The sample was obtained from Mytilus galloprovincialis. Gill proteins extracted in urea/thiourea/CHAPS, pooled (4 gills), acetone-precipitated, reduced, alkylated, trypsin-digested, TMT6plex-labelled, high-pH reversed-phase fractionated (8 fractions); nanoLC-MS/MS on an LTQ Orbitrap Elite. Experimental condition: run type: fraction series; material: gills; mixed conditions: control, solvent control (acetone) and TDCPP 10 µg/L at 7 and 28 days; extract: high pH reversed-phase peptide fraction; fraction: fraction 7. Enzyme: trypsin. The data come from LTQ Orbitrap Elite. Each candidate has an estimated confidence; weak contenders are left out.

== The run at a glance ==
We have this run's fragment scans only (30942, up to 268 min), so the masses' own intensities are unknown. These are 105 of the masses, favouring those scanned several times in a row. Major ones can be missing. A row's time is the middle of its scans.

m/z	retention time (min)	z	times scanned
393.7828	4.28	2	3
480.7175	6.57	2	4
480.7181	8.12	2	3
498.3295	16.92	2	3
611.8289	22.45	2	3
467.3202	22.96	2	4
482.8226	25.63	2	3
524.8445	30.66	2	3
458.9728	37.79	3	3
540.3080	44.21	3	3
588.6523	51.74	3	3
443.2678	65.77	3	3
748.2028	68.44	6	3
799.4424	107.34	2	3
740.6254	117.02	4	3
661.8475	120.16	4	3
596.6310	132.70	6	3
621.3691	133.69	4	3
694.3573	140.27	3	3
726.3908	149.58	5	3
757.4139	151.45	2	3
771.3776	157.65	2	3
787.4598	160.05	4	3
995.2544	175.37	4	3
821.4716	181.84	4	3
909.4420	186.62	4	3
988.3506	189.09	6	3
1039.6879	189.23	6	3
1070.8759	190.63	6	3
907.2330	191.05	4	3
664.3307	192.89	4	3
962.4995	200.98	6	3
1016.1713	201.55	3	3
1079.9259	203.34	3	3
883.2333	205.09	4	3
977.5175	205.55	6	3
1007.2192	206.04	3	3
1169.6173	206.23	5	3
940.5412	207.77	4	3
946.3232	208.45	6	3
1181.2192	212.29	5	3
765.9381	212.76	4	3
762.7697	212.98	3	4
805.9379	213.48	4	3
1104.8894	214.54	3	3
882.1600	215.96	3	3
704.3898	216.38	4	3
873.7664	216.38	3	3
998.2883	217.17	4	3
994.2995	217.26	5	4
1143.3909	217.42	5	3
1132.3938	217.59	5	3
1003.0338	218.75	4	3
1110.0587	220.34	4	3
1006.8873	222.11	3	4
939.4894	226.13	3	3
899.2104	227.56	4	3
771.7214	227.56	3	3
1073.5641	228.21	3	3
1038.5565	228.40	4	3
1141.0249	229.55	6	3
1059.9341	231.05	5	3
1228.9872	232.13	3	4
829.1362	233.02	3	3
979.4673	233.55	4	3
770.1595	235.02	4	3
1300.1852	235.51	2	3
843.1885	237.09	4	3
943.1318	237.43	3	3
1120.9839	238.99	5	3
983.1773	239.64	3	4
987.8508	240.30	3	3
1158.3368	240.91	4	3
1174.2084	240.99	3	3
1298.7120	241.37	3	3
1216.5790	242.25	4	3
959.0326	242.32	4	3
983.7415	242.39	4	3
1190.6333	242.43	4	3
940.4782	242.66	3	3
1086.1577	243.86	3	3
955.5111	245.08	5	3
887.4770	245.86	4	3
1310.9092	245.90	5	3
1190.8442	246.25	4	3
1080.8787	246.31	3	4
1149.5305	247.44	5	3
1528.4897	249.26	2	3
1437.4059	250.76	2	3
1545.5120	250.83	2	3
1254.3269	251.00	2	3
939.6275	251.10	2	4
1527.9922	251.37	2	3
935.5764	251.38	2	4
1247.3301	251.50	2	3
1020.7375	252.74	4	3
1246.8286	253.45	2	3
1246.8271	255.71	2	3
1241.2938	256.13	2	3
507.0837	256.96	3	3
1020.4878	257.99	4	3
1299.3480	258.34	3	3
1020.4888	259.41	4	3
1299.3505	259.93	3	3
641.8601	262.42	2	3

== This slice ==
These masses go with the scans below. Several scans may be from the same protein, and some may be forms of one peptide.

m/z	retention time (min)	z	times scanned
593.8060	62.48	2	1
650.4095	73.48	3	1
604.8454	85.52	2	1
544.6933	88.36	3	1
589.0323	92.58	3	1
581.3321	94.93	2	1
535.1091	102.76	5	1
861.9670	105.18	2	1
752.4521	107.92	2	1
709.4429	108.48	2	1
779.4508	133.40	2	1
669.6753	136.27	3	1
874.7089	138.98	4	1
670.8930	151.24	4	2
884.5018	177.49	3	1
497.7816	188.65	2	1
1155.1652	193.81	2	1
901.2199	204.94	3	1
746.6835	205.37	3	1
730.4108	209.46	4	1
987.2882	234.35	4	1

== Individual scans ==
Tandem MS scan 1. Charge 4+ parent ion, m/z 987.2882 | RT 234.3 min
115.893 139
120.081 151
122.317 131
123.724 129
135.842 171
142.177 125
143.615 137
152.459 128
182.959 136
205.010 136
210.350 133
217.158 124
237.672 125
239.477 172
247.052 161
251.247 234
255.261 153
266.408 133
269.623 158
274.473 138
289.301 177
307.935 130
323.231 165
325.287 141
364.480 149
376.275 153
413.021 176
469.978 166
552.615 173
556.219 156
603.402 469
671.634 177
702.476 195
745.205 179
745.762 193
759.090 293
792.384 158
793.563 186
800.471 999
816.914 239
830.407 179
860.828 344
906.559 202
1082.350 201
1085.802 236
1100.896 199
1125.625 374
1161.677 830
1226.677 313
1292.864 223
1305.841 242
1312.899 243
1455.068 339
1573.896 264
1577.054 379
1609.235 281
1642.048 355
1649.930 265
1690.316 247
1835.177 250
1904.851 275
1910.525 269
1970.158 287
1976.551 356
Candidate: [+229.1629]-ITLENPLDTPVTFSVTC[+57.0215]PSEIQIPSQFVVQK[+229.1629] - 60%
Assigned peaks:
115.893 139 unassigned
120.081 151 Imm-F
122.317 131 unassigned
123.724 129 unassigned
135.842 171 unassigned
142.177 125 unassigned
143.615 137 unassigned
152.459 128 unassigned
182.959 136 unassigned
205.010 136 unassigned
210.350 133 unassigned
217.158 124 unassigned
237.672 125 unassigned
239.477 172 unassigned
247.052 161 unassigned
251.247 234 unassigned
255.261 153 unassigned
266.408 133 unassigned
269.623 158 unassigned
274.473 138 unassigned
289.301 177 unassigned
307.935 130 unassigned
323.231 165 unassigned
325.287 141 unassigned
364.480 149 unassigned
376.275 153 y1
413.021 176 unassigned
469.978 166 unassigned
552.615 173 unassigned
556.219 156 unassigned
603.402 469 y3
671.634 177 unassigned
702.476 195 y4
745.205 179 unassigned
745.762 193 unassigned
759.090 293 unassigned
792.384 158 unassigned
793.563 186 unassigned
800.471 999 b5
816.914 239 unassigned
830.407 179 unassigned
860.828 344 unassigned
906.559 202 unassigned
1082.350 201 unassigned
1085.802 236 unassigned
1100.896 199 unassigned
1125.625 374 b8
1161.677 830 y8
1226.677 313 b9
1292.864 223 unassigned
1305.841 242 unassigned
1312.899 243 unassigned
1455.068 339 unassigned
1573.896 264 unassigned
1577.054 379 unassigned
1609.235 281 unassigned
1642.048 355 unassigned
1649.930 265 unassigned
1690.316 247 unassigned
1835.177 250 unassigned
1904.851 275 unassigned
1910.525 269 unassigned
1970.158 287 unassigned
1976.551 356 unassigned

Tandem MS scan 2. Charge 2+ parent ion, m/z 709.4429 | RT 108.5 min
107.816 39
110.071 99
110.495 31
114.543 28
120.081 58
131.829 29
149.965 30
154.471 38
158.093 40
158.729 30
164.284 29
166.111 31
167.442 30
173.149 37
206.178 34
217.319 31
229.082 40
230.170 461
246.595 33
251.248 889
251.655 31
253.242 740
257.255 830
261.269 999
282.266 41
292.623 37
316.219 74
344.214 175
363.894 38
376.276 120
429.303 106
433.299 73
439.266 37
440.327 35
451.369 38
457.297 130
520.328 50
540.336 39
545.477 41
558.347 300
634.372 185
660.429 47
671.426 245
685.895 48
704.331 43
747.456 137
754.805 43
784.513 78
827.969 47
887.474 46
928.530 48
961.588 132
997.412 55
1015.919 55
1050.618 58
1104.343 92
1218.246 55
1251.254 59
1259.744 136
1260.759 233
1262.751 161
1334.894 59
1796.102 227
Candidate: [+229.1629]-NLTIINSGK[+229.1629] - 99%
Assigned peaks:
107.816 39 unassigned
110.071 99 unassigned
110.495 31 unassigned
114.543 28 unassigned
120.081 58 unassigned
131.829 29 unassigned
149.965 30 unassigned
154.471 38 unassigned
158.093 40 unassigned
158.729 30 unassigned
164.284 29 unassigned
166.111 31 unassigned
167.442 30 unassigned
173.149 37 unassigned
206.178 34 unassigned
217.319 31 unassigned
229.082 40 unassigned
230.170 461 tag ion
246.595 33 unassigned
251.248 889 unassigned
251.655 31 unassigned
253.242 740 unassigned
257.255 830 unassigned
261.269 999 unassigned
282.266 41 unassigned
292.623 37 unassigned
316.219 74 a1
344.214 175 b1
363.894 38 unassigned
376.276 120 y1
429.303 106 a2
433.299 73 y2
439.266 37 unassigned
440.327 35 unassigned
451.369 38 unassigned
457.297 130 b2
520.328 50 y3
540.336 39 b3-H2O
545.477 41 unassigned
558.347 300 b3
634.372 185 y4
660.429 47 unassigned
671.426 245 b4
685.895 48 unassigned
704.331 43 unassigned
747.456 137 y5
754.805 43 unassigned
784.513 78 b5
827.969 47 unassigned
887.474 46 unassigned
928.530 48 unassigned
961.588 132 y7
997.412 55 unassigned
1015.919 55 unassigned
1050.618 58 unassigned
1104.343 92 unassigned
1218.246 55 unassigned
1251.254 59 unassigned
1259.744 136 unassigned
1260.759 233 unassigned
1262.751 161 unassigned
1334.894 59 unassigned
1796.102 227 unassigned

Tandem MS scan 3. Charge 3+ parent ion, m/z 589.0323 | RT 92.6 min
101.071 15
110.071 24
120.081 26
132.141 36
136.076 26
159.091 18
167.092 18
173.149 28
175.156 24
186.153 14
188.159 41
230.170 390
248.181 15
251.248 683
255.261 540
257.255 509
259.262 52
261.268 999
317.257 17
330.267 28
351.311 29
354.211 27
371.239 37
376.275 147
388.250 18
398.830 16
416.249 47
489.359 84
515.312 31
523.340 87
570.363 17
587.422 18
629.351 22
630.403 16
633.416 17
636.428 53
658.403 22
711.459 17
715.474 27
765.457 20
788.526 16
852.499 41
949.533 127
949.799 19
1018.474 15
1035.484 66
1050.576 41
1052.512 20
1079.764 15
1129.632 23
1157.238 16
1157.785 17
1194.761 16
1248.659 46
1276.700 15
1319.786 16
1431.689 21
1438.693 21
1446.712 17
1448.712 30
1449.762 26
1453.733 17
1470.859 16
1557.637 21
Candidate: [+229.1629]-K[+229.1629]QTPSEFLK[+229.1629] - 90%
Assigned peaks:
101.071 15 Imm-Q
110.071 24 unassigned
120.081 26 Imm-F
132.141 36 unassigned
136.076 26 unassigned
159.091 18 unassigned
167.092 18 unassigned
173.149 28 unassigned
175.156 24 unassigned
186.153 14 unassigned
188.159 41 unassigned
230.170 390 tag ion
248.181 15 unassigned
251.248 683 unassigned
255.261 540 unassigned
257.255 509 unassigned
259.262 52 unassigned
261.268 999 unassigned
317.257 17 unassigned
330.267 28 unassigned
351.311 29 unassigned
354.211 27 unassigned
371.239 37 unassigned
376.275 147 y1
388.250 18 unassigned
398.830 16 unassigned
416.249 47 unassigned
489.359 84 y2
515.312 31 unassigned
523.340 87 unassigned
570.363 17 unassigned
587.422 18 b1
629.351 22 unassigned
630.403 16 unassigned
633.416 17 unassigned
636.428 53 y3
658.403 22 unassigned
711.459 17 unassigned
715.474 27 b2
765.457 20 y4
788.526 16 a3
852.499 41 y5
949.533 127 unassigned
949.799 19 unassigned
1018.474 15 unassigned
1035.484 66 unassigned
1050.576 41 unassigned
1052.512 20 unassigned
1079.764 15 unassigned
1129.632 23 unassigned
1157.238 16 unassigned
1157.785 17 unassigned
1194.761 16 unassigned
1248.659 46 unassigned
1276.700 15 unassigned
1319.786 16 unassigned
1431.689 21 unassigned
1438.693 21 unassigned
1446.712 17 unassigned
1448.712 30 unassigned
1449.762 26 unassigned
1453.733 17 unassigned
1470.859 16 unassigned
1557.637 21 unassigned

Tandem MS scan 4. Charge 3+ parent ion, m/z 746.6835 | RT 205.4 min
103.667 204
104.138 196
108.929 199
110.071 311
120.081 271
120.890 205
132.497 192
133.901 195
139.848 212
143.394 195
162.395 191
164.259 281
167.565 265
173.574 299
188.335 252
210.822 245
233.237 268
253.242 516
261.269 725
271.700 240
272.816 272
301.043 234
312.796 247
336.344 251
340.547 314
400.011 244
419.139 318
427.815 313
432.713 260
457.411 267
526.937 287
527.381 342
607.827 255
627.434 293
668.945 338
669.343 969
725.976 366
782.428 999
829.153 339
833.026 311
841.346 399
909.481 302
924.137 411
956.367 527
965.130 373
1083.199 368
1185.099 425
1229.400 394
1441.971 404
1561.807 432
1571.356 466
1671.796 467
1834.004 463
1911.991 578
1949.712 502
Candidate: [+229.1629]-FYELLC[+57.0215]AGVDQFC[+57.0215]C[+57.0215]AR - 90%
Assigned peaks:
103.667 204 unassigned
104.138 196 unassigned
108.929 199 unassigned
110.071 311 unassigned
120.081 271 Imm-F
120.890 205 unassigned
132.497 192 unassigned
133.901 195 unassigned
139.848 212 unassigned
143.394 195 unassigned
162.395 191 unassigned
164.259 281 unassigned
167.565 265 unassigned
173.574 299 unassigned
188.335 252 unassigned
210.822 245 unassigned
233.237 268 unassigned
253.242 516 unassigned
261.269 725 unassigned
271.700 240 unassigned
272.816 272 unassigned
301.043 234 unassigned
312.796 247 unassigned
336.344 251 unassigned
340.547 314 unassigned
400.011 244 unassigned
419.139 318 unassigned
427.815 313 unassigned
432.713 260 unassigned
457.411 267 unassigned
526.937 287 unassigned
527.381 342 unassigned
607.827 255 unassigned
627.434 293 unassigned
668.945 338 unassigned
669.343 969 b3
725.976 366 unassigned
782.428 999 b4
829.153 339 unassigned
833.026 311 unassigned
841.346 399 y6
909.481 302 unassigned
924.137 411 unassigned
956.367 527 y7
965.130 373 unassigned
1083.199 368 unassigned
1185.099 425 unassigned
1229.400 394 unassigned
1441.971 404 unassigned
1561.807 432 unassigned
1571.356 466 unassigned
1671.796 467 unassigned
1834.004 463 unassigned
1911.991 578 unassigned
1949.712 502 unassigned

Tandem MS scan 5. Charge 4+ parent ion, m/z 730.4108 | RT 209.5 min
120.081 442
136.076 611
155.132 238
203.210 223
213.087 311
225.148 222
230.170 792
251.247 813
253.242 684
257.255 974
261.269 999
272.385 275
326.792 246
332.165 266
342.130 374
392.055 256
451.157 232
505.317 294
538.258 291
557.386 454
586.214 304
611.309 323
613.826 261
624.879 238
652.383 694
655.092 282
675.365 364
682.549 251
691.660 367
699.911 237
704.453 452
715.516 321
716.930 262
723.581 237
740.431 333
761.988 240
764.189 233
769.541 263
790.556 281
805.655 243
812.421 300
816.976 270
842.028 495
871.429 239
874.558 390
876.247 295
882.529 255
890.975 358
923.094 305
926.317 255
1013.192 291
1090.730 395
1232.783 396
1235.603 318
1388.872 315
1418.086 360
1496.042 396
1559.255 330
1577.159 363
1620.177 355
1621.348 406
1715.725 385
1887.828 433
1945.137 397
Candidate: [+229.1629]-LLTFLGYDGEMK[+229.1629]PETIFEK[+229.1629] - 90%
Assigned peaks:
120.081 442 Imm-F
136.076 611 Imm-Y
155.132 238 unassigned
203.210 223 unassigned
213.087 311 unassigned
225.148 222 unassigned
230.170 792 tag ion
251.247 813 unassigned
253.242 684 unassigned
257.255 974 unassigned
261.269 999 unassigned
272.385 275 unassigned
326.792 246 unassigned
332.165 266 unassigned
342.130 374 unassigned
392.055 256 unassigned
451.157 232 unassigned
505.317 294 y2
538.258 291 unassigned
557.386 454 b3
586.214 304 unassigned
611.309 323 unassigned
613.826 261 unassigned
624.879 238 unassigned
652.383 694 y3
655.092 282 unassigned
675.365 364 unassigned
682.549 251 unassigned
691.660 367 unassigned
699.911 237 unassigned
704.453 452 b4
715.516 321 unassigned
716.930 262 y8-NH3^2+
723.581 237 unassigned
740.431 333 unassigned
761.988 240 unassigned
764.189 233 unassigned
769.541 263 unassigned
790.556 281 unassigned
805.655 243 unassigned
812.421 300 unassigned
816.976 270 unassigned
842.028 495 unassigned
871.429 239 unassigned
874.558 390 b6
876.247 295 unassigned
882.529 255 unassigned
890.975 358 unassigned
923.094 305 unassigned
926.317 255 unassigned
1013.192 291 unassigned
1090.730 395 unassigned
1232.783 396 unassigned
1235.603 318 unassigned
1388.872 315 unassigned
1418.086 360 unassigned
1496.042 396 unassigned
1559.255 330 unassigned
1577.159 363 unassigned
1620.177 355 unassigned
1621.348 406 unassigned
1715.725 385 unassigned
1887.828 433 unassigned
1945.137 397 unassigned

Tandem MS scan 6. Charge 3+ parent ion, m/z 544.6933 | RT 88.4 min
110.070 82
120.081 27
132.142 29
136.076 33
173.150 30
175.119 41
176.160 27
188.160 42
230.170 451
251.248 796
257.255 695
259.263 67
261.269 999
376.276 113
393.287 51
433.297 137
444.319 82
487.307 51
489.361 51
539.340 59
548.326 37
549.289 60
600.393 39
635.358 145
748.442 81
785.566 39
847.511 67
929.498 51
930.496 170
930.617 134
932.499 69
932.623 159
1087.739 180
Candidate: [+229.1629]-K[+229.1629]VVVISDGK[+229.1629] - 90%
Assigned peaks:
110.070 82 unassigned
120.081 27 unassigned
132.142 29 unassigned
136.076 33 unassigned
173.150 30 unassigned
175.119 41 unassigned
176.160 27 unassigned
188.160 42 unassigned
230.170 451 tag ion
251.248 796 unassigned
257.255 695 unassigned
259.263 67 unassigned
261.269 999 unassigned
376.276 113 y1
393.287 51 b3^2+
433.297 137 y2
444.319 82 unassigned
487.307 51 unassigned
489.361 51 unassigned
539.340 59 unassigned
548.326 37 y3
549.289 60 unassigned
600.393 39 b7^2+
635.358 145 y4
748.442 81 y5
785.566 39 b3
847.511 67 y6
929.498 51 unassigned
930.496 170 unassigned
930.617 134 unassigned
932.499 69 unassigned
932.623 159 unassigned
1087.739 180 unassigned

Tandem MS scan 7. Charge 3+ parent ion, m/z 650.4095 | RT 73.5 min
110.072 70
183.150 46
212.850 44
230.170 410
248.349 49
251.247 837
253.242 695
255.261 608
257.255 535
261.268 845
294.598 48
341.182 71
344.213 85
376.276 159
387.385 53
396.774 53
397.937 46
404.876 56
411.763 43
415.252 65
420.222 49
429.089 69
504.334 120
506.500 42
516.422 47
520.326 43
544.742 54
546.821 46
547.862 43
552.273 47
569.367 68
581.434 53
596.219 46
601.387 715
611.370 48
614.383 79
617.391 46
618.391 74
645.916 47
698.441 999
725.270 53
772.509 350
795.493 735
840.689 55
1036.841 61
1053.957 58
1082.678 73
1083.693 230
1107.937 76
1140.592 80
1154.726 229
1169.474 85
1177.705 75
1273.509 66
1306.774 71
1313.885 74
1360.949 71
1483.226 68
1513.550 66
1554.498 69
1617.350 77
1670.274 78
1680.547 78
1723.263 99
Candidate: [+229.1629]-NAK[+229.1629]PLTAPPPQK[+229.1629] - 99%
Assigned peaks:
110.072 70 unassigned
183.150 46 unassigned
212.850 44 unassigned
230.170 410 tag ion
248.349 49 unassigned
251.247 837 unassigned
253.242 695 unassigned
255.261 608 unassigned
257.255 535 unassigned
261.268 845 unassigned
294.598 48 unassigned
341.182 71 unassigned
344.213 85 b1
376.276 159 y1
387.385 53 unassigned
396.774 53 unassigned
397.937 46 unassigned
404.876 56 unassigned
411.763 43 unassigned
415.252 65 b2
420.222 49 internal PPPQ
429.089 69 unassigned
504.334 120 y2
506.500 42 unassigned
516.422 47 unassigned
520.326 43 unassigned
544.742 54 unassigned
546.821 46 unassigned
547.862 43 unassigned
552.273 47 unassigned
569.367 68 unassigned
581.434 53 unassigned
596.219 46 unassigned
601.387 715 y3
611.370 48 unassigned
614.383 79 unassigned
617.391 46 b8-H2O^2+
618.391 74 unassigned
645.916 47 unassigned
698.441 999 y4
725.270 53 unassigned
772.509 350 b3
795.493 735 y5
840.689 55 unassigned
1036.841 61 unassigned
1053.957 58 unassigned
1082.678 73 unassigned
1083.693 230 b6
1107.937 76 unassigned
1140.592 80 unassigned
1154.726 229 b7
1169.474 85 unassigned
1177.705 75 y9
1273.509 66 unassigned
1306.774 71 unassigned
1313.885 74 unassigned
1360.949 71 unassigned
1483.226 68 unassigned
1513.550 66 unassigned
1554.498 69 unassigned
1617.350 77 unassigned
1670.274 78 unassigned
1680.547 78 unassigned
1723.263 99 unassigned

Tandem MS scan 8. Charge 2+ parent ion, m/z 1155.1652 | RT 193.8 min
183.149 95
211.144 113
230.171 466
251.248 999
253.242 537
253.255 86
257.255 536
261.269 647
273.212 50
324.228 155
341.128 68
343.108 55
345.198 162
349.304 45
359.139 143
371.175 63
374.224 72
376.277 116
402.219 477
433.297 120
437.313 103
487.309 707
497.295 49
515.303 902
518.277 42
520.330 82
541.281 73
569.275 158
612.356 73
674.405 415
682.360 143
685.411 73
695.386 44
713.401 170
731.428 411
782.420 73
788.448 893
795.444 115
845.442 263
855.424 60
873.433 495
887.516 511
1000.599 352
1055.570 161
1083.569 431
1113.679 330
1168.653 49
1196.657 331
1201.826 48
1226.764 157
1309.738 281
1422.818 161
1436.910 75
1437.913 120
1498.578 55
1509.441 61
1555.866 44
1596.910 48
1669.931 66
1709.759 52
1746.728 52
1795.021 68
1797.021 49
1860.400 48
Candidate: [+229.1629]-DGLPTC[+57.0215]PIILIVGGPGSGK[+229.1629] - 99%
Assigned peaks:
183.149 95 internal LP-CO
211.144 113 internal LP
230.171 466 tag ion
251.248 999 unassigned
253.242 537 unassigned
253.255 86 unassigned
257.255 536 unassigned
261.269 647 unassigned
273.212 50 unassigned
324.228 155 internal PII
341.128 68 internal PTC[+57.0215]-H2O
343.108 55 unassigned
345.198 162 b1
349.304 45 unassigned
359.139 143 internal PTC[+57.0215]
371.175 63 internal C[+57.0215]PI
374.224 72 a2
376.277 116 y1
402.219 477 b2
433.297 120 y2
437.313 103 internal PIIL
487.309 707 a3
497.295 49 b3-H2O
515.303 902 b3
518.277 42 unassigned
520.330 82 y3
541.281 73 unassigned
569.275 158 internal PTC[+57.0215]PI
612.356 73 b4
674.405 415 y5
682.360 143 internal PTC[+57.0215]PII
685.411 73 a5
695.386 44 b5-H2O
713.401 170 b5
731.428 411 y6
782.420 73 unassigned
788.448 893 y7
795.444 115 unassigned
845.442 263 a6
855.424 60 b6-H2O
873.433 495 b6
887.516 511 y8
1000.599 352 y9
1055.570 161 a8
1083.569 431 b8
1113.679 330 y10
1168.653 49 a9
1196.657 331 b9
1201.826 48 unassigned
1226.764 157 y11
1309.738 281 b10
1422.818 161 b11
1436.910 75 y13
1437.913 120 y13 iso1
1498.578 55 unassigned
1509.441 61 unassigned
1555.866 44 unassigned
1596.910 48 unassigned
1669.931 66 unassigned
1709.759 52 unassigned
1746.728 52 unassigned
1795.021 68 y16
1797.021 49 unassigned
1860.400 48 unassigned

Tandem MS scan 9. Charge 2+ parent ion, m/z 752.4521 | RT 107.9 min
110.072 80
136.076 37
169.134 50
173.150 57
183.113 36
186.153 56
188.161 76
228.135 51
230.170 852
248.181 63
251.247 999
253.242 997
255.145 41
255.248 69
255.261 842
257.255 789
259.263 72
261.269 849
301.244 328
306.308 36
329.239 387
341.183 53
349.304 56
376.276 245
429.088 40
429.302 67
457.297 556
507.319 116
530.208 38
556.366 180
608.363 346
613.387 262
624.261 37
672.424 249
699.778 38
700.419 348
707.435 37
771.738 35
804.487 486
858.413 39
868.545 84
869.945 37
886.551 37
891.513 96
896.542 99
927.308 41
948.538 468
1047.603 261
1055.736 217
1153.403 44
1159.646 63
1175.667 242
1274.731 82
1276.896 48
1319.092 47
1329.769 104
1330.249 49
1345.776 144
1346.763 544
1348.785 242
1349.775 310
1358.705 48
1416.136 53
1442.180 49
Candidate: [+229.1629]-VQVGSPVTMK[+229.1629] - 99%
Assigned peaks:
110.072 80 unassigned
136.076 37 unassigned
169.134 50 unassigned
173.150 57 unassigned
183.113 36 unassigned
186.153 56 unassigned
188.161 76 unassigned
228.135 51 unassigned
230.170 852 tag ion
248.181 63 unassigned
251.247 999 unassigned
253.242 997 unassigned
255.145 41 unassigned
255.248 69 unassigned
255.261 842 unassigned
257.255 789 unassigned
259.263 72 unassigned
261.269 849 unassigned
301.244 328 a1
306.308 36 unassigned
329.239 387 b1
341.183 53 internal VGSP
349.304 56 unassigned
376.276 245 y1
429.088 40 unassigned
429.302 67 a2
457.297 556 b2
507.319 116 y2
530.208 38 unassigned
556.366 180 b3
608.363 346 y3
613.387 262 b4
624.261 37 unassigned
672.424 249 a5
699.778 38 unassigned
700.419 348 b5
707.435 37 y4
771.738 35 unassigned
804.487 486 y5
858.413 39 unassigned
868.545 84 a7
869.945 37 unassigned
886.551 37 unassigned
891.513 96 y6
896.542 99 b7
927.308 41 unassigned
948.538 468 y7
1047.603 261 y8
1055.736 217 unassigned
1153.403 44 unassigned
1159.646 63 unassigned
1175.667 242 y9
1274.731 82 unassigned
1276.896 48 unassigned
1319.092 47 unassigned
1329.769 104 unassigned
1330.249 49 unassigned
1345.776 144 unassigned
1346.763 544 unassigned
1348.785 242 unassigned
1349.775 310 unassigned
1358.705 48 unassigned
1416.136 53 unassigned
1442.180 49 unassigned

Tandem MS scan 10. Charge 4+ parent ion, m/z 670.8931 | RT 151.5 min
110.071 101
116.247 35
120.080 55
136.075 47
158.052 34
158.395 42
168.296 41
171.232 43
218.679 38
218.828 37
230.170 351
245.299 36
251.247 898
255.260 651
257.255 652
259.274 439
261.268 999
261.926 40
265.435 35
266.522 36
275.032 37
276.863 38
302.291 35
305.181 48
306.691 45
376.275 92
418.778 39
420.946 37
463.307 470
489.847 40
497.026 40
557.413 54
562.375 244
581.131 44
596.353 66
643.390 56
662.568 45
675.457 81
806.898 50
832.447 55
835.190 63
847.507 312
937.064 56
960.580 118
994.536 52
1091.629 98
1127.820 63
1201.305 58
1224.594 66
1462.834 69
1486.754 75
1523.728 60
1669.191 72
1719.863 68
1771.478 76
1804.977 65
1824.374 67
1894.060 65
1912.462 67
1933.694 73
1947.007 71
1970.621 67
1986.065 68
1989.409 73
Candidate: [+229.1629]-GK[+229.1629]AEDK[+229.1629]WSMIGDLVSK[+229.1629] - 90%
Assigned peaks:
110.071 101 unassigned
116.247 35 unassigned
120.080 55 unassigned
136.075 47 unassigned
158.052 34 unassigned
158.395 42 unassigned
168.296 41 unassigned
171.232 43 unassigned
218.679 38 unassigned
218.828 37 unassigned
230.170 351 tag ion
245.299 36 unassigned
251.247 898 unassigned
255.260 651 unassigned
257.255 652 unassigned
259.274 439 unassigned
261.268 999 unassigned
261.926 40 unassigned
265.435 35 unassigned
266.522 36 unassigned
275.032 37 unassigned
276.863 38 unassigned
302.291 35 unassigned
305.181 48 unassigned
306.691 45 unassigned
376.275 92 y1
418.778 39 unassigned
420.946 37 unassigned
463.307 470 y2
489.847 40 unassigned
497.026 40 unassigned
557.413 54 unassigned
562.375 244 y3
581.131 44 unassigned
596.353 66 unassigned
643.390 56 unassigned
662.568 45 unassigned
675.457 81 y4
806.898 50 unassigned
832.447 55 unassigned
835.190 63 unassigned
847.507 312 y6
937.064 56 unassigned
960.580 118 unassigned
994.536 52 b12-H2O^2+
1091.629 98 y8
1127.820 63 unassigned
1201.305 58 unassigned
1224.594 66 unassigned
1462.834 69 unassigned
1486.754 75 unassigned
1523.728 60 unassigned
1669.191 72 unassigned
1719.863 68 unassigned
1771.478 76 unassigned
1804.977 65 unassigned
1824.374 67 unassigned
1894.060 65 unassigned
1912.462 67 unassigned
1933.694 73 unassigned
1947.007 71 unassigned
1970.621 67 unassigned
1986.065 68 unassigned
1989.409 73 unassigned

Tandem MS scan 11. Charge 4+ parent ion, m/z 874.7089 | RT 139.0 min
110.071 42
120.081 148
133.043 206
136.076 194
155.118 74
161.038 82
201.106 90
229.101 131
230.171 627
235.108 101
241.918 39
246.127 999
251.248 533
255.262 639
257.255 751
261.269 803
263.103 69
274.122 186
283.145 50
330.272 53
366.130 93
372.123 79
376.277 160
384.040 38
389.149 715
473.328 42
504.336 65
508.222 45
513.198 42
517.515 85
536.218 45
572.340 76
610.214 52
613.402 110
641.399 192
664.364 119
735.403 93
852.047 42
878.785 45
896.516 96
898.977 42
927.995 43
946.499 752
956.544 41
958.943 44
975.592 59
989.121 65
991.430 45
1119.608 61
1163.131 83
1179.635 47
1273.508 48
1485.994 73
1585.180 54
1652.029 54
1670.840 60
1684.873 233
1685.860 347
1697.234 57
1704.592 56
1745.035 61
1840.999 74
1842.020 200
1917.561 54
Candidate: C[+57.0215]LDFYSDLPWK[+229.1629]PAQQNK[+229.1629]PNAC[+57.0215]QK[+229.1629] - 90%
Assigned peaks:
110.071 42 unassigned
120.081 148 Imm-F
133.043 206 a1
136.076 194 Imm-Y
155.118 74 unassigned
161.038 82 unassigned
201.106 90 unassigned
229.101 131 unassigned
230.171 627 tag ion
235.108 101 unassigned
241.918 39 unassigned
246.127 999 a2
251.248 533 unassigned
255.262 639 unassigned
257.255 751 unassigned
261.269 803 unassigned
263.103 69 unassigned
274.122 186 b2
283.145 50 unassigned
330.272 53 unassigned
366.130 93 internal YSD
372.123 79 unassigned
376.277 160 y1
384.040 38 unassigned
389.149 715 b3
473.328 42 unassigned
504.336 65 y2
508.222 45 a4
513.198 42 internal DFYS
517.515 85 unassigned
536.218 45 b4
572.340 76 unassigned
610.214 52 unassigned
613.402 110 unassigned
641.399 192 internal PWK[+229.1629]
664.364 119 y3
735.403 93 y4
852.047 42 unassigned
878.785 45 unassigned
896.516 96 internal PAQQNK[+229.1629]
898.977 42 unassigned
927.995 43 unassigned
946.499 752 y6
956.544 41 unassigned
958.943 44 unassigned
975.592 59 unassigned
989.121 65 unassigned
991.430 45 unassigned
1119.608 61 unassigned
1163.131 83 unassigned
1179.635 47 unassigned
1273.508 48 unassigned
1485.994 73 unassigned
1585.180 54 unassigned
1652.029 54 unassigned
1670.840 60 unassigned
1684.873 233 unassigned
1685.860 347 unassigned
1697.234 57 unassigned
1704.592 56 unassigned
1745.035 61 unassigned
1840.999 74 unassigned
1842.020 200 y12
1917.561 54 unassigned

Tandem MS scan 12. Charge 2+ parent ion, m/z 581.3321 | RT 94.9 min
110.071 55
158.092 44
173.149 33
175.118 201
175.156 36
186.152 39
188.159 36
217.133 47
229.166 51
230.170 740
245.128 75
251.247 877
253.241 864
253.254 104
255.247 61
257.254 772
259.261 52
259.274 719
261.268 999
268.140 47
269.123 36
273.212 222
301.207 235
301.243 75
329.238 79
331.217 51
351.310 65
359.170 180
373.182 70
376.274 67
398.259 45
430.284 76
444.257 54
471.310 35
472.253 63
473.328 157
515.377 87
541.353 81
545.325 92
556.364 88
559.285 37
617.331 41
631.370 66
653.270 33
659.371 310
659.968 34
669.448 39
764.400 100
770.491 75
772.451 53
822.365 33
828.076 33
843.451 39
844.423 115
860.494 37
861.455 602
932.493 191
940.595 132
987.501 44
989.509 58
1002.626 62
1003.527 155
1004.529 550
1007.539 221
Candidate: [+229.1629]-APFNLSQR - 99%
Assigned peaks:
110.071 55 unassigned
158.092 44 y1-NH3
173.149 33 unassigned
175.118 201 y1
175.156 36 unassigned
186.152 39 unassigned
188.159 36 unassigned
217.133 47 unassigned
229.166 51 unassigned
230.170 740 tag ion
245.128 75 unassigned
251.247 877 unassigned
253.241 864 unassigned
253.254 104 unassigned
255.247 61 unassigned
257.254 772 unassigned
259.261 52 unassigned
259.274 719 unassigned
261.268 999 unassigned
268.140 47 unassigned
269.123 36 unassigned
273.212 222 a1
301.207 235 b1
301.243 75 unassigned
329.238 79 unassigned
331.217 51 unassigned
351.310 65 unassigned
359.170 180 internal PFN
373.182 70 y3-NH3
376.274 67 unassigned
398.259 45 b2
430.284 76 unassigned
444.257 54 unassigned
471.310 35 unassigned
472.253 63 internal PFNL
473.328 157 unassigned
515.377 87 unassigned
541.353 81 unassigned
545.325 92 b3
556.364 88 unassigned
559.285 37 internal PFNLS
617.331 41 y5
631.370 66 a4
653.270 33 unassigned
659.371 310 b4
659.968 34 unassigned
669.448 39 unassigned
764.400 100 y6
770.491 75 unassigned
772.451 53 b5
822.365 33 unassigned
828.076 33 unassigned
843.451 39 y7-H2O
844.423 115 y7-NH3
860.494 37 unassigned
861.455 602 y7
932.493 191 unassigned
940.595 132 unassigned
987.501 44 unassigned
989.509 58 unassigned
1002.626 62 unassigned
1003.527 155 unassigned
1004.529 550 unassigned
1007.539 221 unassigned

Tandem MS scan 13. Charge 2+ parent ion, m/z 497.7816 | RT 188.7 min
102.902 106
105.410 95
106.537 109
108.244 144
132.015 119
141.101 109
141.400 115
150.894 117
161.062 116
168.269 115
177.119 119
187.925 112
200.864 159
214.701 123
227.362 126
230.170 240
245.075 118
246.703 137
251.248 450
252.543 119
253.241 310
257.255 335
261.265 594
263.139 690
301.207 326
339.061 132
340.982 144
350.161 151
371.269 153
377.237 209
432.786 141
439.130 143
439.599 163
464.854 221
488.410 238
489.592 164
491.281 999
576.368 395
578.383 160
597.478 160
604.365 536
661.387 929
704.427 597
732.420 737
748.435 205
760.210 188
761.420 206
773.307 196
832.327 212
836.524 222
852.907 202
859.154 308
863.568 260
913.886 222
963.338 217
Candidate: [+229.1629]-FNIGAPF - 98%
Assigned peaks:
102.902 106 unassigned
105.410 95 unassigned
106.537 109 unassigned
108.244 144 unassigned
132.015 119 unassigned
141.101 109 unassigned
141.400 115 unassigned
150.894 117 unassigned
161.062 116 unassigned
168.269 115 unassigned
177.119 119 unassigned
187.925 112 unassigned
200.864 159 unassigned
214.701 123 unassigned
227.362 126 unassigned
230.170 240 tag ion
245.075 118 unassigned
246.703 137 unassigned
251.248 450 unassigned
252.543 119 unassigned
253.241 310 unassigned
257.255 335 unassigned
261.265 594 unassigned
263.139 690 y2
301.207 326 unassigned
339.061 132 unassigned
340.982 144 unassigned
350.161 151 unassigned
371.269 153 unassigned
377.237 209 b1
432.786 141 unassigned
439.130 143 unassigned
439.599 163 unassigned
464.854 221 unassigned
488.410 238 unassigned
489.592 164 unassigned
491.281 999 b2
576.368 395 a3
578.383 160 unassigned
597.478 160 unassigned
604.365 536 b3
661.387 929 b4
704.427 597 a5
732.420 737 b5
748.435 205 unassigned
760.210 188 unassigned
761.420 206 unassigned
773.307 196 unassigned
832.327 212 unassigned
836.524 222 unassigned
852.907 202 unassigned
859.154 308 unassigned
863.568 260 unassigned
913.886 222 unassigned
963.338 217 unassigned

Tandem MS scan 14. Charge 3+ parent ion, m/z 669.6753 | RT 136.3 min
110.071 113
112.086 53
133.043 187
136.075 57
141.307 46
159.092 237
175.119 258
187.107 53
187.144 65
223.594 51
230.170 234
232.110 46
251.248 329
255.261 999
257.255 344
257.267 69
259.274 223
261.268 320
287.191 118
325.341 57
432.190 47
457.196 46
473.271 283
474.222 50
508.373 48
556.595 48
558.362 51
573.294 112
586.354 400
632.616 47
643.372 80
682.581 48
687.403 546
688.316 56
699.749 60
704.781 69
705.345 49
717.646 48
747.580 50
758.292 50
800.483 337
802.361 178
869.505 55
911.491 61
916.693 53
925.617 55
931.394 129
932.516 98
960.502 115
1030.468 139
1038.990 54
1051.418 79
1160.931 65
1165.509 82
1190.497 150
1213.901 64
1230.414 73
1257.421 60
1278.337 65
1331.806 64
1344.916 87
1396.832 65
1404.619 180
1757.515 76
Candidate: [+229.1629]-GWLTLC[+57.0215]VENDVC[+57.0215]RR - 99%
Assigned peaks:
110.071 113 unassigned
112.086 53 Imm-R-NH3
133.043 187 Imm-C(cam)
136.075 57 unassigned
141.307 46 unassigned
159.092 237 Imm-W
175.119 258 y1
187.107 53 unassigned
187.144 65 unassigned
223.594 51 unassigned
230.170 234 tag ion
232.110 46 unassigned
251.248 329 unassigned
255.261 999 unassigned
257.255 344 unassigned
257.267 69 unassigned
259.274 223 unassigned
261.268 320 unassigned
287.191 118 b1
325.341 57 unassigned
432.190 47 unassigned
457.196 46 unassigned
473.271 283 b2
474.222 50 y3-NH3
508.373 48 unassigned
556.595 48 unassigned
558.362 51 a3
573.294 112 y4-NH3
586.354 400 b3
632.616 47 unassigned
643.372 80 unassigned
682.581 48 unassigned
687.403 546 b4
688.316 56 y5-NH3
699.749 60 unassigned
704.781 69 unassigned
705.345 49 y5
717.646 48 unassigned
747.580 50 unassigned
758.292 50 unassigned
800.483 337 b5
802.361 178 y6-NH3
869.505 55 unassigned
911.491 61 unassigned
916.693 53 unassigned
925.617 55 unassigned
931.394 129 unassigned
932.516 98 unassigned
960.502 115 unassigned
1030.468 139 y8-NH3
1038.990 54 unassigned
1051.418 79 unassigned
1160.931 65 unassigned
1165.509 82 unassigned
1190.497 150 y9-NH3
1213.901 64 unassigned
1230.414 73 unassigned
1257.421 60 unassigned
1278.337 65 unassigned
1331.806 64 unassigned
1344.916 87 unassigned
1396.832 65 unassigned
1404.619 180 unassigned
1757.515 76 unassigned

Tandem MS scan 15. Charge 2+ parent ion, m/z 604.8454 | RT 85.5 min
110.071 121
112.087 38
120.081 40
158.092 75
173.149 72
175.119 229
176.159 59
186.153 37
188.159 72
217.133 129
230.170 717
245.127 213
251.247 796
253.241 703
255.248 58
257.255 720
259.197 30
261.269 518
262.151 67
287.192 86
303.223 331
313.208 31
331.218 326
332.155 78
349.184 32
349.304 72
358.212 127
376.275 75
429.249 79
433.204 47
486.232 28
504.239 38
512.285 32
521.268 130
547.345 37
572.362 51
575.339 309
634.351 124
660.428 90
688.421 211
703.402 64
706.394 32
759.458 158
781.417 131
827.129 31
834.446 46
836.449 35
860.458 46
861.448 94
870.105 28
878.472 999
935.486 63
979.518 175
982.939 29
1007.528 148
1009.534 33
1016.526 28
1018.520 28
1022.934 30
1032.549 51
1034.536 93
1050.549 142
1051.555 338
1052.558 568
Candidate: [+229.1629]-TPFIATSSR - 99%
Assigned peaks:
110.071 121 unassigned
112.087 38 Imm-R-NH3
120.081 40 Imm-F
158.092 75 y1-NH3
173.149 72 unassigned
175.119 229 y1
176.159 59 unassigned
186.153 37 unassigned
188.159 72 unassigned
217.133 129 unassigned
230.170 717 tag ion
245.127 213 y2-NH3
251.247 796 unassigned
253.241 703 unassigned
255.248 58 unassigned
257.255 720 unassigned
259.197 30 unassigned
261.269 518 unassigned
262.151 67 y2
287.192 86 unassigned
303.223 331 a1
313.208 31 unassigned
331.218 326 b1
332.155 78 y3-NH3
349.184 32 y3
349.304 72 unassigned
358.212 127 internal PFI
376.275 75 unassigned
429.249 79 internal PFIA
433.204 47 y4-NH3
486.232 28 unassigned
504.239 38 y5-NH3
512.285 32 unassigned
521.268 130 y5
547.345 37 a3
572.362 51 unassigned
575.339 309 b3
634.351 124 y6
660.428 90 a4
688.421 211 b4
703.402 64 unassigned
706.394 32 unassigned
759.458 158 b5
781.417 131 y7
827.129 31 unassigned
834.446 46 unassigned
836.449 35 unassigned
860.458 46 y8-H2O
861.448 94 y8-NH3
870.105 28 unassigned
878.472 999 y8
935.486 63 unassigned
979.518 175 unassigned
982.939 29 unassigned
1007.528 148 unassigned
1009.534 33 unassigned
1016.526 28 unassigned
1018.520 28 unassigned
1022.934 30 unassigned
1032.549 51 unassigned
1034.536 93 unassigned
1050.549 142 unassigned
1051.555 338 unassigned
1052.558 568 unassigned

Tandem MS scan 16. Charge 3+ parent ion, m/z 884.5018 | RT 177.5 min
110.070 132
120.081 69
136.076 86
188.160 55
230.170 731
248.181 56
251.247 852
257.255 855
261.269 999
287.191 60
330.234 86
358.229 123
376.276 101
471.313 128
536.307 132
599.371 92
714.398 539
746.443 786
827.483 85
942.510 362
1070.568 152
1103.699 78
Candidate: [+229.1629]-GALQDIDQMSLFK[+229.1629]PLC[+57.0215]K[+229.1629] - 99%
Assigned peaks:
110.070 132 unassigned
120.081 69 Imm-F
136.076 86 unassigned
188.160 55 unassigned
230.170 731 tag ion
248.181 56 unassigned
251.247 852 unassigned
257.255 855 unassigned
261.269 999 unassigned
287.191 60 b1
330.234 86 a2
358.229 123 b2
376.276 101 y1
471.313 128 b3
536.307 132 y2
599.371 92 b4
714.398 539 b5
746.443 786 y4
827.483 85 b6
942.510 362 b7
1070.568 152 b8
1103.699 78 y5

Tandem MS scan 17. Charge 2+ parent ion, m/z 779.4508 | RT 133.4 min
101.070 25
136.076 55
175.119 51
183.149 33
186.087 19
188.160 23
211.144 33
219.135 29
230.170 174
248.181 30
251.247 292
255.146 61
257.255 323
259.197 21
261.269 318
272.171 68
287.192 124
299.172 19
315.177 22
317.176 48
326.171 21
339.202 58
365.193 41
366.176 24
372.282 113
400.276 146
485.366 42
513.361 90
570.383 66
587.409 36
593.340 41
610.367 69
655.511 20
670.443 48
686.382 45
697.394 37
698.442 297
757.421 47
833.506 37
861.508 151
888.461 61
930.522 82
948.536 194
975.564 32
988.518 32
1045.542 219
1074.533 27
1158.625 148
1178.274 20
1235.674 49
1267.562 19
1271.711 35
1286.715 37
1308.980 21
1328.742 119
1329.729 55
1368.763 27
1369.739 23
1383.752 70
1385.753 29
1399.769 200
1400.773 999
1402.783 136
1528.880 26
Candidate: [+229.1629]-GLLGQYSPIQPR - 99%
Assigned peaks:
101.070 25 Imm-Q
136.076 55 Imm-Y
175.119 51 y1
183.149 33 unassigned
186.087 19 unassigned
188.160 23 unassigned
211.144 33 unassigned
219.135 29 unassigned
230.170 174 tag ion
248.181 30 unassigned
251.247 292 unassigned
255.146 61 y2-NH3
257.255 323 unassigned
259.197 21 a1
261.269 318 unassigned
272.171 68 y2
287.192 124 b1
299.172 19 internal LGQ
315.177 22 unassigned
317.176 48 unassigned
326.171 21 unassigned
339.202 58 internal PIQ
365.193 41 unassigned
366.176 24 unassigned
372.282 113 a2
400.276 146 b2
485.366 42 a3
513.361 90 b3
570.383 66 b4
587.409 36 unassigned
593.340 41 y5-NH3
610.367 69 y5
655.511 20 unassigned
670.443 48 a5
686.382 45 unassigned
697.394 37 y6
698.442 297 b5
757.421 47 unassigned
833.506 37 a6
861.508 151 b6
888.461 61 unassigned
930.522 82 b7-H2O
948.536 194 b7
975.564 32 unassigned
988.518 32 y8
1045.542 219 y9
1074.533 27 unassigned
1158.625 148 y10
1178.274 20 unassigned
1235.674 49 unassigned
1267.562 19 unassigned
1271.711 35 y11
1286.715 37 unassigned
1308.980 21 unassigned
1328.742 119 unassigned
1329.729 55 unassigned
1368.763 27 unassigned
1369.739 23 unassigned
1383.752 70 unassigned
1385.753 29 unassigned
1399.769 200 unassigned
1400.773 999 unassigned
1402.783 136 unassigned
1528.880 26 unassigned

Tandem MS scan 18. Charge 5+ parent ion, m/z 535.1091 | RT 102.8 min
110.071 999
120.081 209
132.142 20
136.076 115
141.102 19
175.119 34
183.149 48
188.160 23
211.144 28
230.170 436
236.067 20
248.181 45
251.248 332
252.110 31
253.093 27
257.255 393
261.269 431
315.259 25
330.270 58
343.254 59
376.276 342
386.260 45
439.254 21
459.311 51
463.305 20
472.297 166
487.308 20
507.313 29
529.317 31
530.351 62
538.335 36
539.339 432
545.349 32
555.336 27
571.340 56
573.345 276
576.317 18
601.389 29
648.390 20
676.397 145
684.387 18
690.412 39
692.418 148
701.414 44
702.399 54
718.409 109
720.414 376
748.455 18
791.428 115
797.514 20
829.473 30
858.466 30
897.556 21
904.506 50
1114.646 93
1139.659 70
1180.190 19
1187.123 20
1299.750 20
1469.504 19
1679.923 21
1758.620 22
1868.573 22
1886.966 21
Candidate: [+229.1629]-LETFHNQTK[+229.1629]PLIDHYK[+229.1629] - 99%
Assigned peaks:
110.071 999 Imm-H
120.081 209 Imm-F
132.142 20 unassigned
136.076 115 Imm-Y
141.102 19 unassigned
175.119 34 unassigned
183.149 48 internal PL-CO
188.160 23 unassigned
211.144 28 internal PL
230.170 436 tag ion
236.067 20 unassigned
248.181 45 unassigned
251.248 332 unassigned
252.110 31 internal HN
253.093 27 internal DH
257.255 393 unassigned
261.269 431 unassigned
315.259 25 a1
330.270 58 unassigned
343.254 59 b1
376.276 342 y1
386.260 45 unassigned
439.254 21 internal PLID
459.311 51 internal TK[+229.1629]
463.305 20 unassigned
472.297 166 b2
487.308 20 unassigned
507.313 29 unassigned
529.317 31 unassigned
530.351 62 unassigned
538.335 36 unassigned
539.339 432 y2
545.349 32 a3
555.336 27 b3-H2O
571.340 56 unassigned
573.345 276 b3
576.317 18 internal PLIDH
601.389 29 unassigned
648.390 20 unassigned
676.397 145 y3
684.387 18 unassigned
690.412 39 unassigned
692.418 148 a4
701.414 44 internal NQTK[+229.1629]
702.399 54 b4-H2O
718.409 109 unassigned
720.414 376 b4
748.455 18 unassigned
791.428 115 y4
797.514 20 unassigned
829.473 30 unassigned
858.466 30 unassigned
897.556 21 unassigned
904.506 50 y5
1114.646 93 y7
1139.659 70 unassigned
1180.190 19 unassigned
1187.123 20 unassigned
1299.750 20 unassigned
1469.504 19 unassigned
1679.923 21 unassigned
1758.620 22 unassigned
1868.573 22 unassigned
1886.966 21 unassigned

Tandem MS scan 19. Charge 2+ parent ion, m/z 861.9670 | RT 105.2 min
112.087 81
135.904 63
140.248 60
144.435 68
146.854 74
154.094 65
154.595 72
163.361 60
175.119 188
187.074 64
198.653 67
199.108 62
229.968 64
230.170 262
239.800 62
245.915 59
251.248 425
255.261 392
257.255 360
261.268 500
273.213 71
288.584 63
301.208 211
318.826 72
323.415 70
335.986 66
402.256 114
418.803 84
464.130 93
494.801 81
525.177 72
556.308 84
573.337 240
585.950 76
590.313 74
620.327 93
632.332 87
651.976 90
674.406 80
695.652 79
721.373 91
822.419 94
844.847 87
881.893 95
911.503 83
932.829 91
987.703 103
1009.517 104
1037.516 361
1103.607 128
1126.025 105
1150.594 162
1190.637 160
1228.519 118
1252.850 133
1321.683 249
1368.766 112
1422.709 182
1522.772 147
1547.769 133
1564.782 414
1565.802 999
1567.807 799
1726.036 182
Candidate: [+229.1629]-ATMSTTSQLPTISR - 99%
Assigned peaks:
112.087 81 Imm-R-NH3
135.904 63 unassigned
140.248 60 unassigned
144.435 68 unassigned
146.854 74 unassigned
154.094 65 unassigned
154.595 72 unassigned
163.361 60 unassigned
175.119 188 y1
187.074 64 unassigned
198.653 67 unassigned
199.108 62 unassigned
229.968 64 unassigned
230.170 262 tag ion
239.800 62 unassigned
245.915 59 unassigned
251.248 425 unassigned
255.261 392 unassigned
257.255 360 unassigned
261.268 500 unassigned
273.213 71 a1
288.584 63 unassigned
301.208 211 b1
318.826 72 unassigned
323.415 70 unassigned
335.986 66 unassigned
402.256 114 b2
418.803 84 unassigned
464.130 93 unassigned
494.801 81 unassigned
525.177 72 unassigned
556.308 84 y5-NH3
573.337 240 y5
585.950 76 unassigned
590.313 74 unassigned
620.327 93 b4
632.332 87 unassigned
651.976 90 unassigned
674.406 80 unassigned
695.652 79 unassigned
721.373 91 b5
822.419 94 b6
844.847 87 unassigned
881.893 95 unassigned
911.503 83 unassigned
932.829 91 unassigned
987.703 103 unassigned
1009.517 104 a8
1037.516 361 b8
1103.607 128 y10
1126.025 105 unassigned
1150.594 162 b9
1190.637 160 y11
1228.519 118 unassigned
1252.850 133 unassigned
1321.683 249 y12
1368.766 112 unassigned
1422.709 182 y13
1522.772 147 unassigned
1547.769 133 unassigned
1564.782 414 unassigned
1565.802 999 unassigned
1567.807 799 unassigned
1726.036 182 unassigned

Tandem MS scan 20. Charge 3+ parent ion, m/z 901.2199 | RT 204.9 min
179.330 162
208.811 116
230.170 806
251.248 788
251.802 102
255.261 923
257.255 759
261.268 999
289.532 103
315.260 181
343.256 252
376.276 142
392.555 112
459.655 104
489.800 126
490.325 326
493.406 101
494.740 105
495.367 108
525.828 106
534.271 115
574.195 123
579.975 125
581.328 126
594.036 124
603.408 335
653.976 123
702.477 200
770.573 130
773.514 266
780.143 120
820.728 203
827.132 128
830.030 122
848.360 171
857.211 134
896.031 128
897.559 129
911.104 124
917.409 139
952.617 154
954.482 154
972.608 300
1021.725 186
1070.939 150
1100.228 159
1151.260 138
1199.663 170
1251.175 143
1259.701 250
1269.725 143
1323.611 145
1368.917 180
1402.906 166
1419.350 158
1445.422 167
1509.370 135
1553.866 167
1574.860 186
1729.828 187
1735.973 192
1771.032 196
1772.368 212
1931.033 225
Candidate: [+229.1629]-LFLVALEEDK[+229.1629]LQIVQQK[+229.1629] - 99%
Assigned peaks:
179.330 162 unassigned
208.811 116 unassigned
230.170 806 tag ion
251.248 788 unassigned
251.802 102 unassigned
255.261 923 unassigned
257.255 759 unassigned
261.268 999 unassigned
289.532 103 unassigned
315.260 181 a1
343.256 252 b1
376.276 142 y1
392.555 112 unassigned
459.655 104 unassigned
489.800 126 unassigned
490.325 326 b2
493.406 101 unassigned
494.740 105 unassigned
495.367 108 unassigned
525.828 106 unassigned
534.271 115 unassigned
574.195 123 unassigned
579.975 125 unassigned
581.328 126 unassigned
594.036 124 unassigned
603.408 335 b3
653.976 123 unassigned
702.477 200 b4
770.573 130 unassigned
773.514 266 b5
780.143 120 unassigned
820.728 203 unassigned
827.132 128 unassigned
830.030 122 unassigned
848.360 171 unassigned
857.211 134 unassigned
896.031 128 unassigned
897.559 129 unassigned
911.104 124 unassigned
917.409 139 unassigned
952.617 154 unassigned
954.482 154 unassigned
972.608 300 y6
1021.725 186 unassigned
1070.939 150 unassigned
1100.228 159 unassigned
1151.260 138 unassigned
1199.663 170 unassigned
1251.175 143 unassigned
1259.701 250 b9
1269.725 143 unassigned
1323.611 145 unassigned
1368.917 180 unassigned
1402.906 166 unassigned
1419.350 158 unassigned
1445.422 167 unassigned
1509.370 135 unassigned
1553.866 167 unassigned
1574.860 186 unassigned
1729.828 187 unassigned
1735.973 192 unassigned
1771.032 196 unassigned
1772.368 212 unassigned
1931.033 225 unassigned

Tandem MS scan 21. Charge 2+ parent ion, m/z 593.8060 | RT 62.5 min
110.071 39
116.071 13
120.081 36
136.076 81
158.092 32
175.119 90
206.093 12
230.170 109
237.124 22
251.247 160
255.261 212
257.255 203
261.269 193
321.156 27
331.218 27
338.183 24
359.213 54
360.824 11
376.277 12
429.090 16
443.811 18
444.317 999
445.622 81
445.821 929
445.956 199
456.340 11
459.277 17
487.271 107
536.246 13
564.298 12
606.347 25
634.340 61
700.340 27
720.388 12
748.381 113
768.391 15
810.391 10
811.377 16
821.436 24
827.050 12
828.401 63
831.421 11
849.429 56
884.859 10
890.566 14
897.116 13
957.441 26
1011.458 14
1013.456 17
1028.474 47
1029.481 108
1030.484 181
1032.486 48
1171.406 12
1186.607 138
Candidate: [+229.1629]-EQFNTYR - 99%
Assigned peaks:
110.071 39 unassigned
116.071 13 unassigned
120.081 36 Imm-F
136.076 81 Imm-Y
158.092 32 y1-NH3
175.119 90 y1
206.093 12 unassigned
230.170 109 tag ion
237.124 22 unassigned
251.247 160 unassigned
255.261 212 unassigned
257.255 203 unassigned
261.269 193 unassigned
321.156 27 y2-NH3
331.218 27 a1
338.183 24 y2
359.213 54 b1
360.824 11 unassigned
376.277 12 unassigned
429.090 16 unassigned
443.811 18 unassigned
444.317 999 unassigned
445.622 81 unassigned
445.821 929 unassigned
445.956 199 unassigned
456.340 11 unassigned
459.277 17 a2
487.271 107 b2
536.246 13 y4-NH3
564.298 12 unassigned
606.347 25 a3
634.340 61 b3
700.340 27 y5
720.388 12 a4
748.381 113 b4
768.391 15 unassigned
810.391 10 y6-H2O
811.377 16 y6-NH3
821.436 24 a5
827.050 12 unassigned
828.401 63 y6
831.421 11 b5-H2O
849.429 56 b5
884.859 10 unassigned
890.566 14 unassigned
897.116 13 unassigned
957.441 26 unassigned
1011.458 14 unassigned
1013.456 17 unassigned
1028.474 47 unassigned
1029.481 108 unassigned
1030.484 181 unassigned
1032.486 48 unassigned
1171.406 12 unassigned
1186.607 138 precursor

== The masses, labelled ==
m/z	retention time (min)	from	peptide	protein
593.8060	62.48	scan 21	[+229.1629]-EQFNTYR	Reticulocalbin-3 (A0A8B6GTM1)
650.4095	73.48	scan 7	[+229.1629]-NAK[+229.1629]PLTAPPPQK[+229.1629]	adenylate kinase (A0A8B6BEU5)
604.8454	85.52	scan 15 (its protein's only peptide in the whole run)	[+229.1629]-TPFIATSSR	MACPF domain-containing protein (A0A8B6GXS6) (rests on one peptide)
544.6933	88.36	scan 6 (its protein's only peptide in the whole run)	[+229.1629]-K[+229.1629]VVVISDGK[+229.1629]	MIB/HERC2 domain-containing protein (A0A8B6FMF5) (rests on one peptide)
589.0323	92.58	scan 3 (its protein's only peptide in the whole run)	[+229.1629]-K[+229.1629]QTPSEFLK[+229.1629]	U6 snRNA-associated Sm-like protein LSm6 (A0A8B6ECC5) (rests on one peptide)
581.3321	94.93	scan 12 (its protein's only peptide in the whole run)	[+229.1629]-APFNLSQR	Uncharacterized protein (A0A8B6F5J0) (rests on one peptide)
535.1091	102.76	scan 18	[+229.1629]-LETFHNQTK[+229.1629]PLIDHYK[+229.1629]	adenylate kinase (A0A8B6BEU5)
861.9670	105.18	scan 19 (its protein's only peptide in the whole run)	[+229.1629]-ATMSTTSQLPTISR	a variant or close relative of Metalloendopeptidase (A0A8B6E910) (rests on one peptide)
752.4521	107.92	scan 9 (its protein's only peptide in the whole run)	[+229.1629]-VQVGSPVTMK[+229.1629]	Ciliogenesis-associated TTC17-interacting protein (A0A8B6ELN6) (rests on one peptide)
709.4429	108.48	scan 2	[+229.1629]-NLTIINSGK[+229.1629]	Hydrocephalus-inducing protein (A0A8B6GDL3)
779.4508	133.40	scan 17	[+229.1629]-GLLGQYSPIQPR	2-hydroxyacyl-CoA lyase 2 (A0A8B6GU83)
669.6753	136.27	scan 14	[+229.1629]-GWLTLC[+57.0215]VENDVC[+57.0215]RR	Uncharacterized protein (A0A8B6D801)
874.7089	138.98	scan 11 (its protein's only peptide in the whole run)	C[+57.0215]LDFYSDLPWK[+229.1629]PAQQNK[+229.1629]PNAC[+57.0215]QK[+229.1629]	Laminin, beta 1 (A0A8B6D042) (rests on one peptide)
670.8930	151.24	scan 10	[+229.1629]-GK[+229.1629]AEDK[+229.1629]WSMIGDLVSK[+229.1629]	adenylate kinase (A0A8B6BEU5)
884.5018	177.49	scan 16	[+229.1629]-GALQDIDQMSLFK[+229.1629]PLC[+57.0215]K[+229.1629]	2-hydroxyacyl-CoA lyase 2 (A0A8B6GU83)
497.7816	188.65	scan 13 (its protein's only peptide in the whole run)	[+229.1629]-FNIGAPF	DUF19 domain-containing protein (A0A8B6EV33) (rests on one peptide)
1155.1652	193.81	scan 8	[+229.1629]-DGLPTC[+57.0215]PIILIVGGPGSGK[+229.1629]	adenylate kinase (A0A8B6BEU5)
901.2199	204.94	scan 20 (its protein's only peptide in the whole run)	[+229.1629]-LFLVALEEDK[+229.1629]LQIVQQK[+229.1629]	Uncharacterized protein (A0A8B6BE33) (rests on one peptide)
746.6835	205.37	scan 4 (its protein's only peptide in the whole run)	[+229.1629]-FYELLC[+57.0215]AGVDQFC[+57.0215]C[+57.0215]AR	Uncharacterized protein (A0A8B6BI58) (rests on one peptide)
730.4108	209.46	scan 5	[+229.1629]-LLTFLGYDGEMK[+229.1629]PETIFEK[+229.1629]	Calmodulin (A0A8B6HRY0)
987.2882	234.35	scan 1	[+229.1629]-ITLENPLDTPVTFSVTC[+57.0215]PSEIQIPSQFVVQK[+229.1629] (uncertain)	Hydrocephalus-inducing protein (A0A8B6GDL3), if the peptide is right

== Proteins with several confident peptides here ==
- Scans 7, 8, 10 and 18: 4 peptides of adenylate kinase (MGAL_10B065799, A0A8B6BEU5). These scans cover residues 231-246, 384-395, 442-460 and 1037-1052 of its 1080 residues.
- Scans 16 and 17: 2 peptides of 2-hydroxyacyl-CoA lyase 2 (MGAL_10B059971, A0A8B6GU83). These scans cover residues 21-37 and 187-198 of its 496 residues.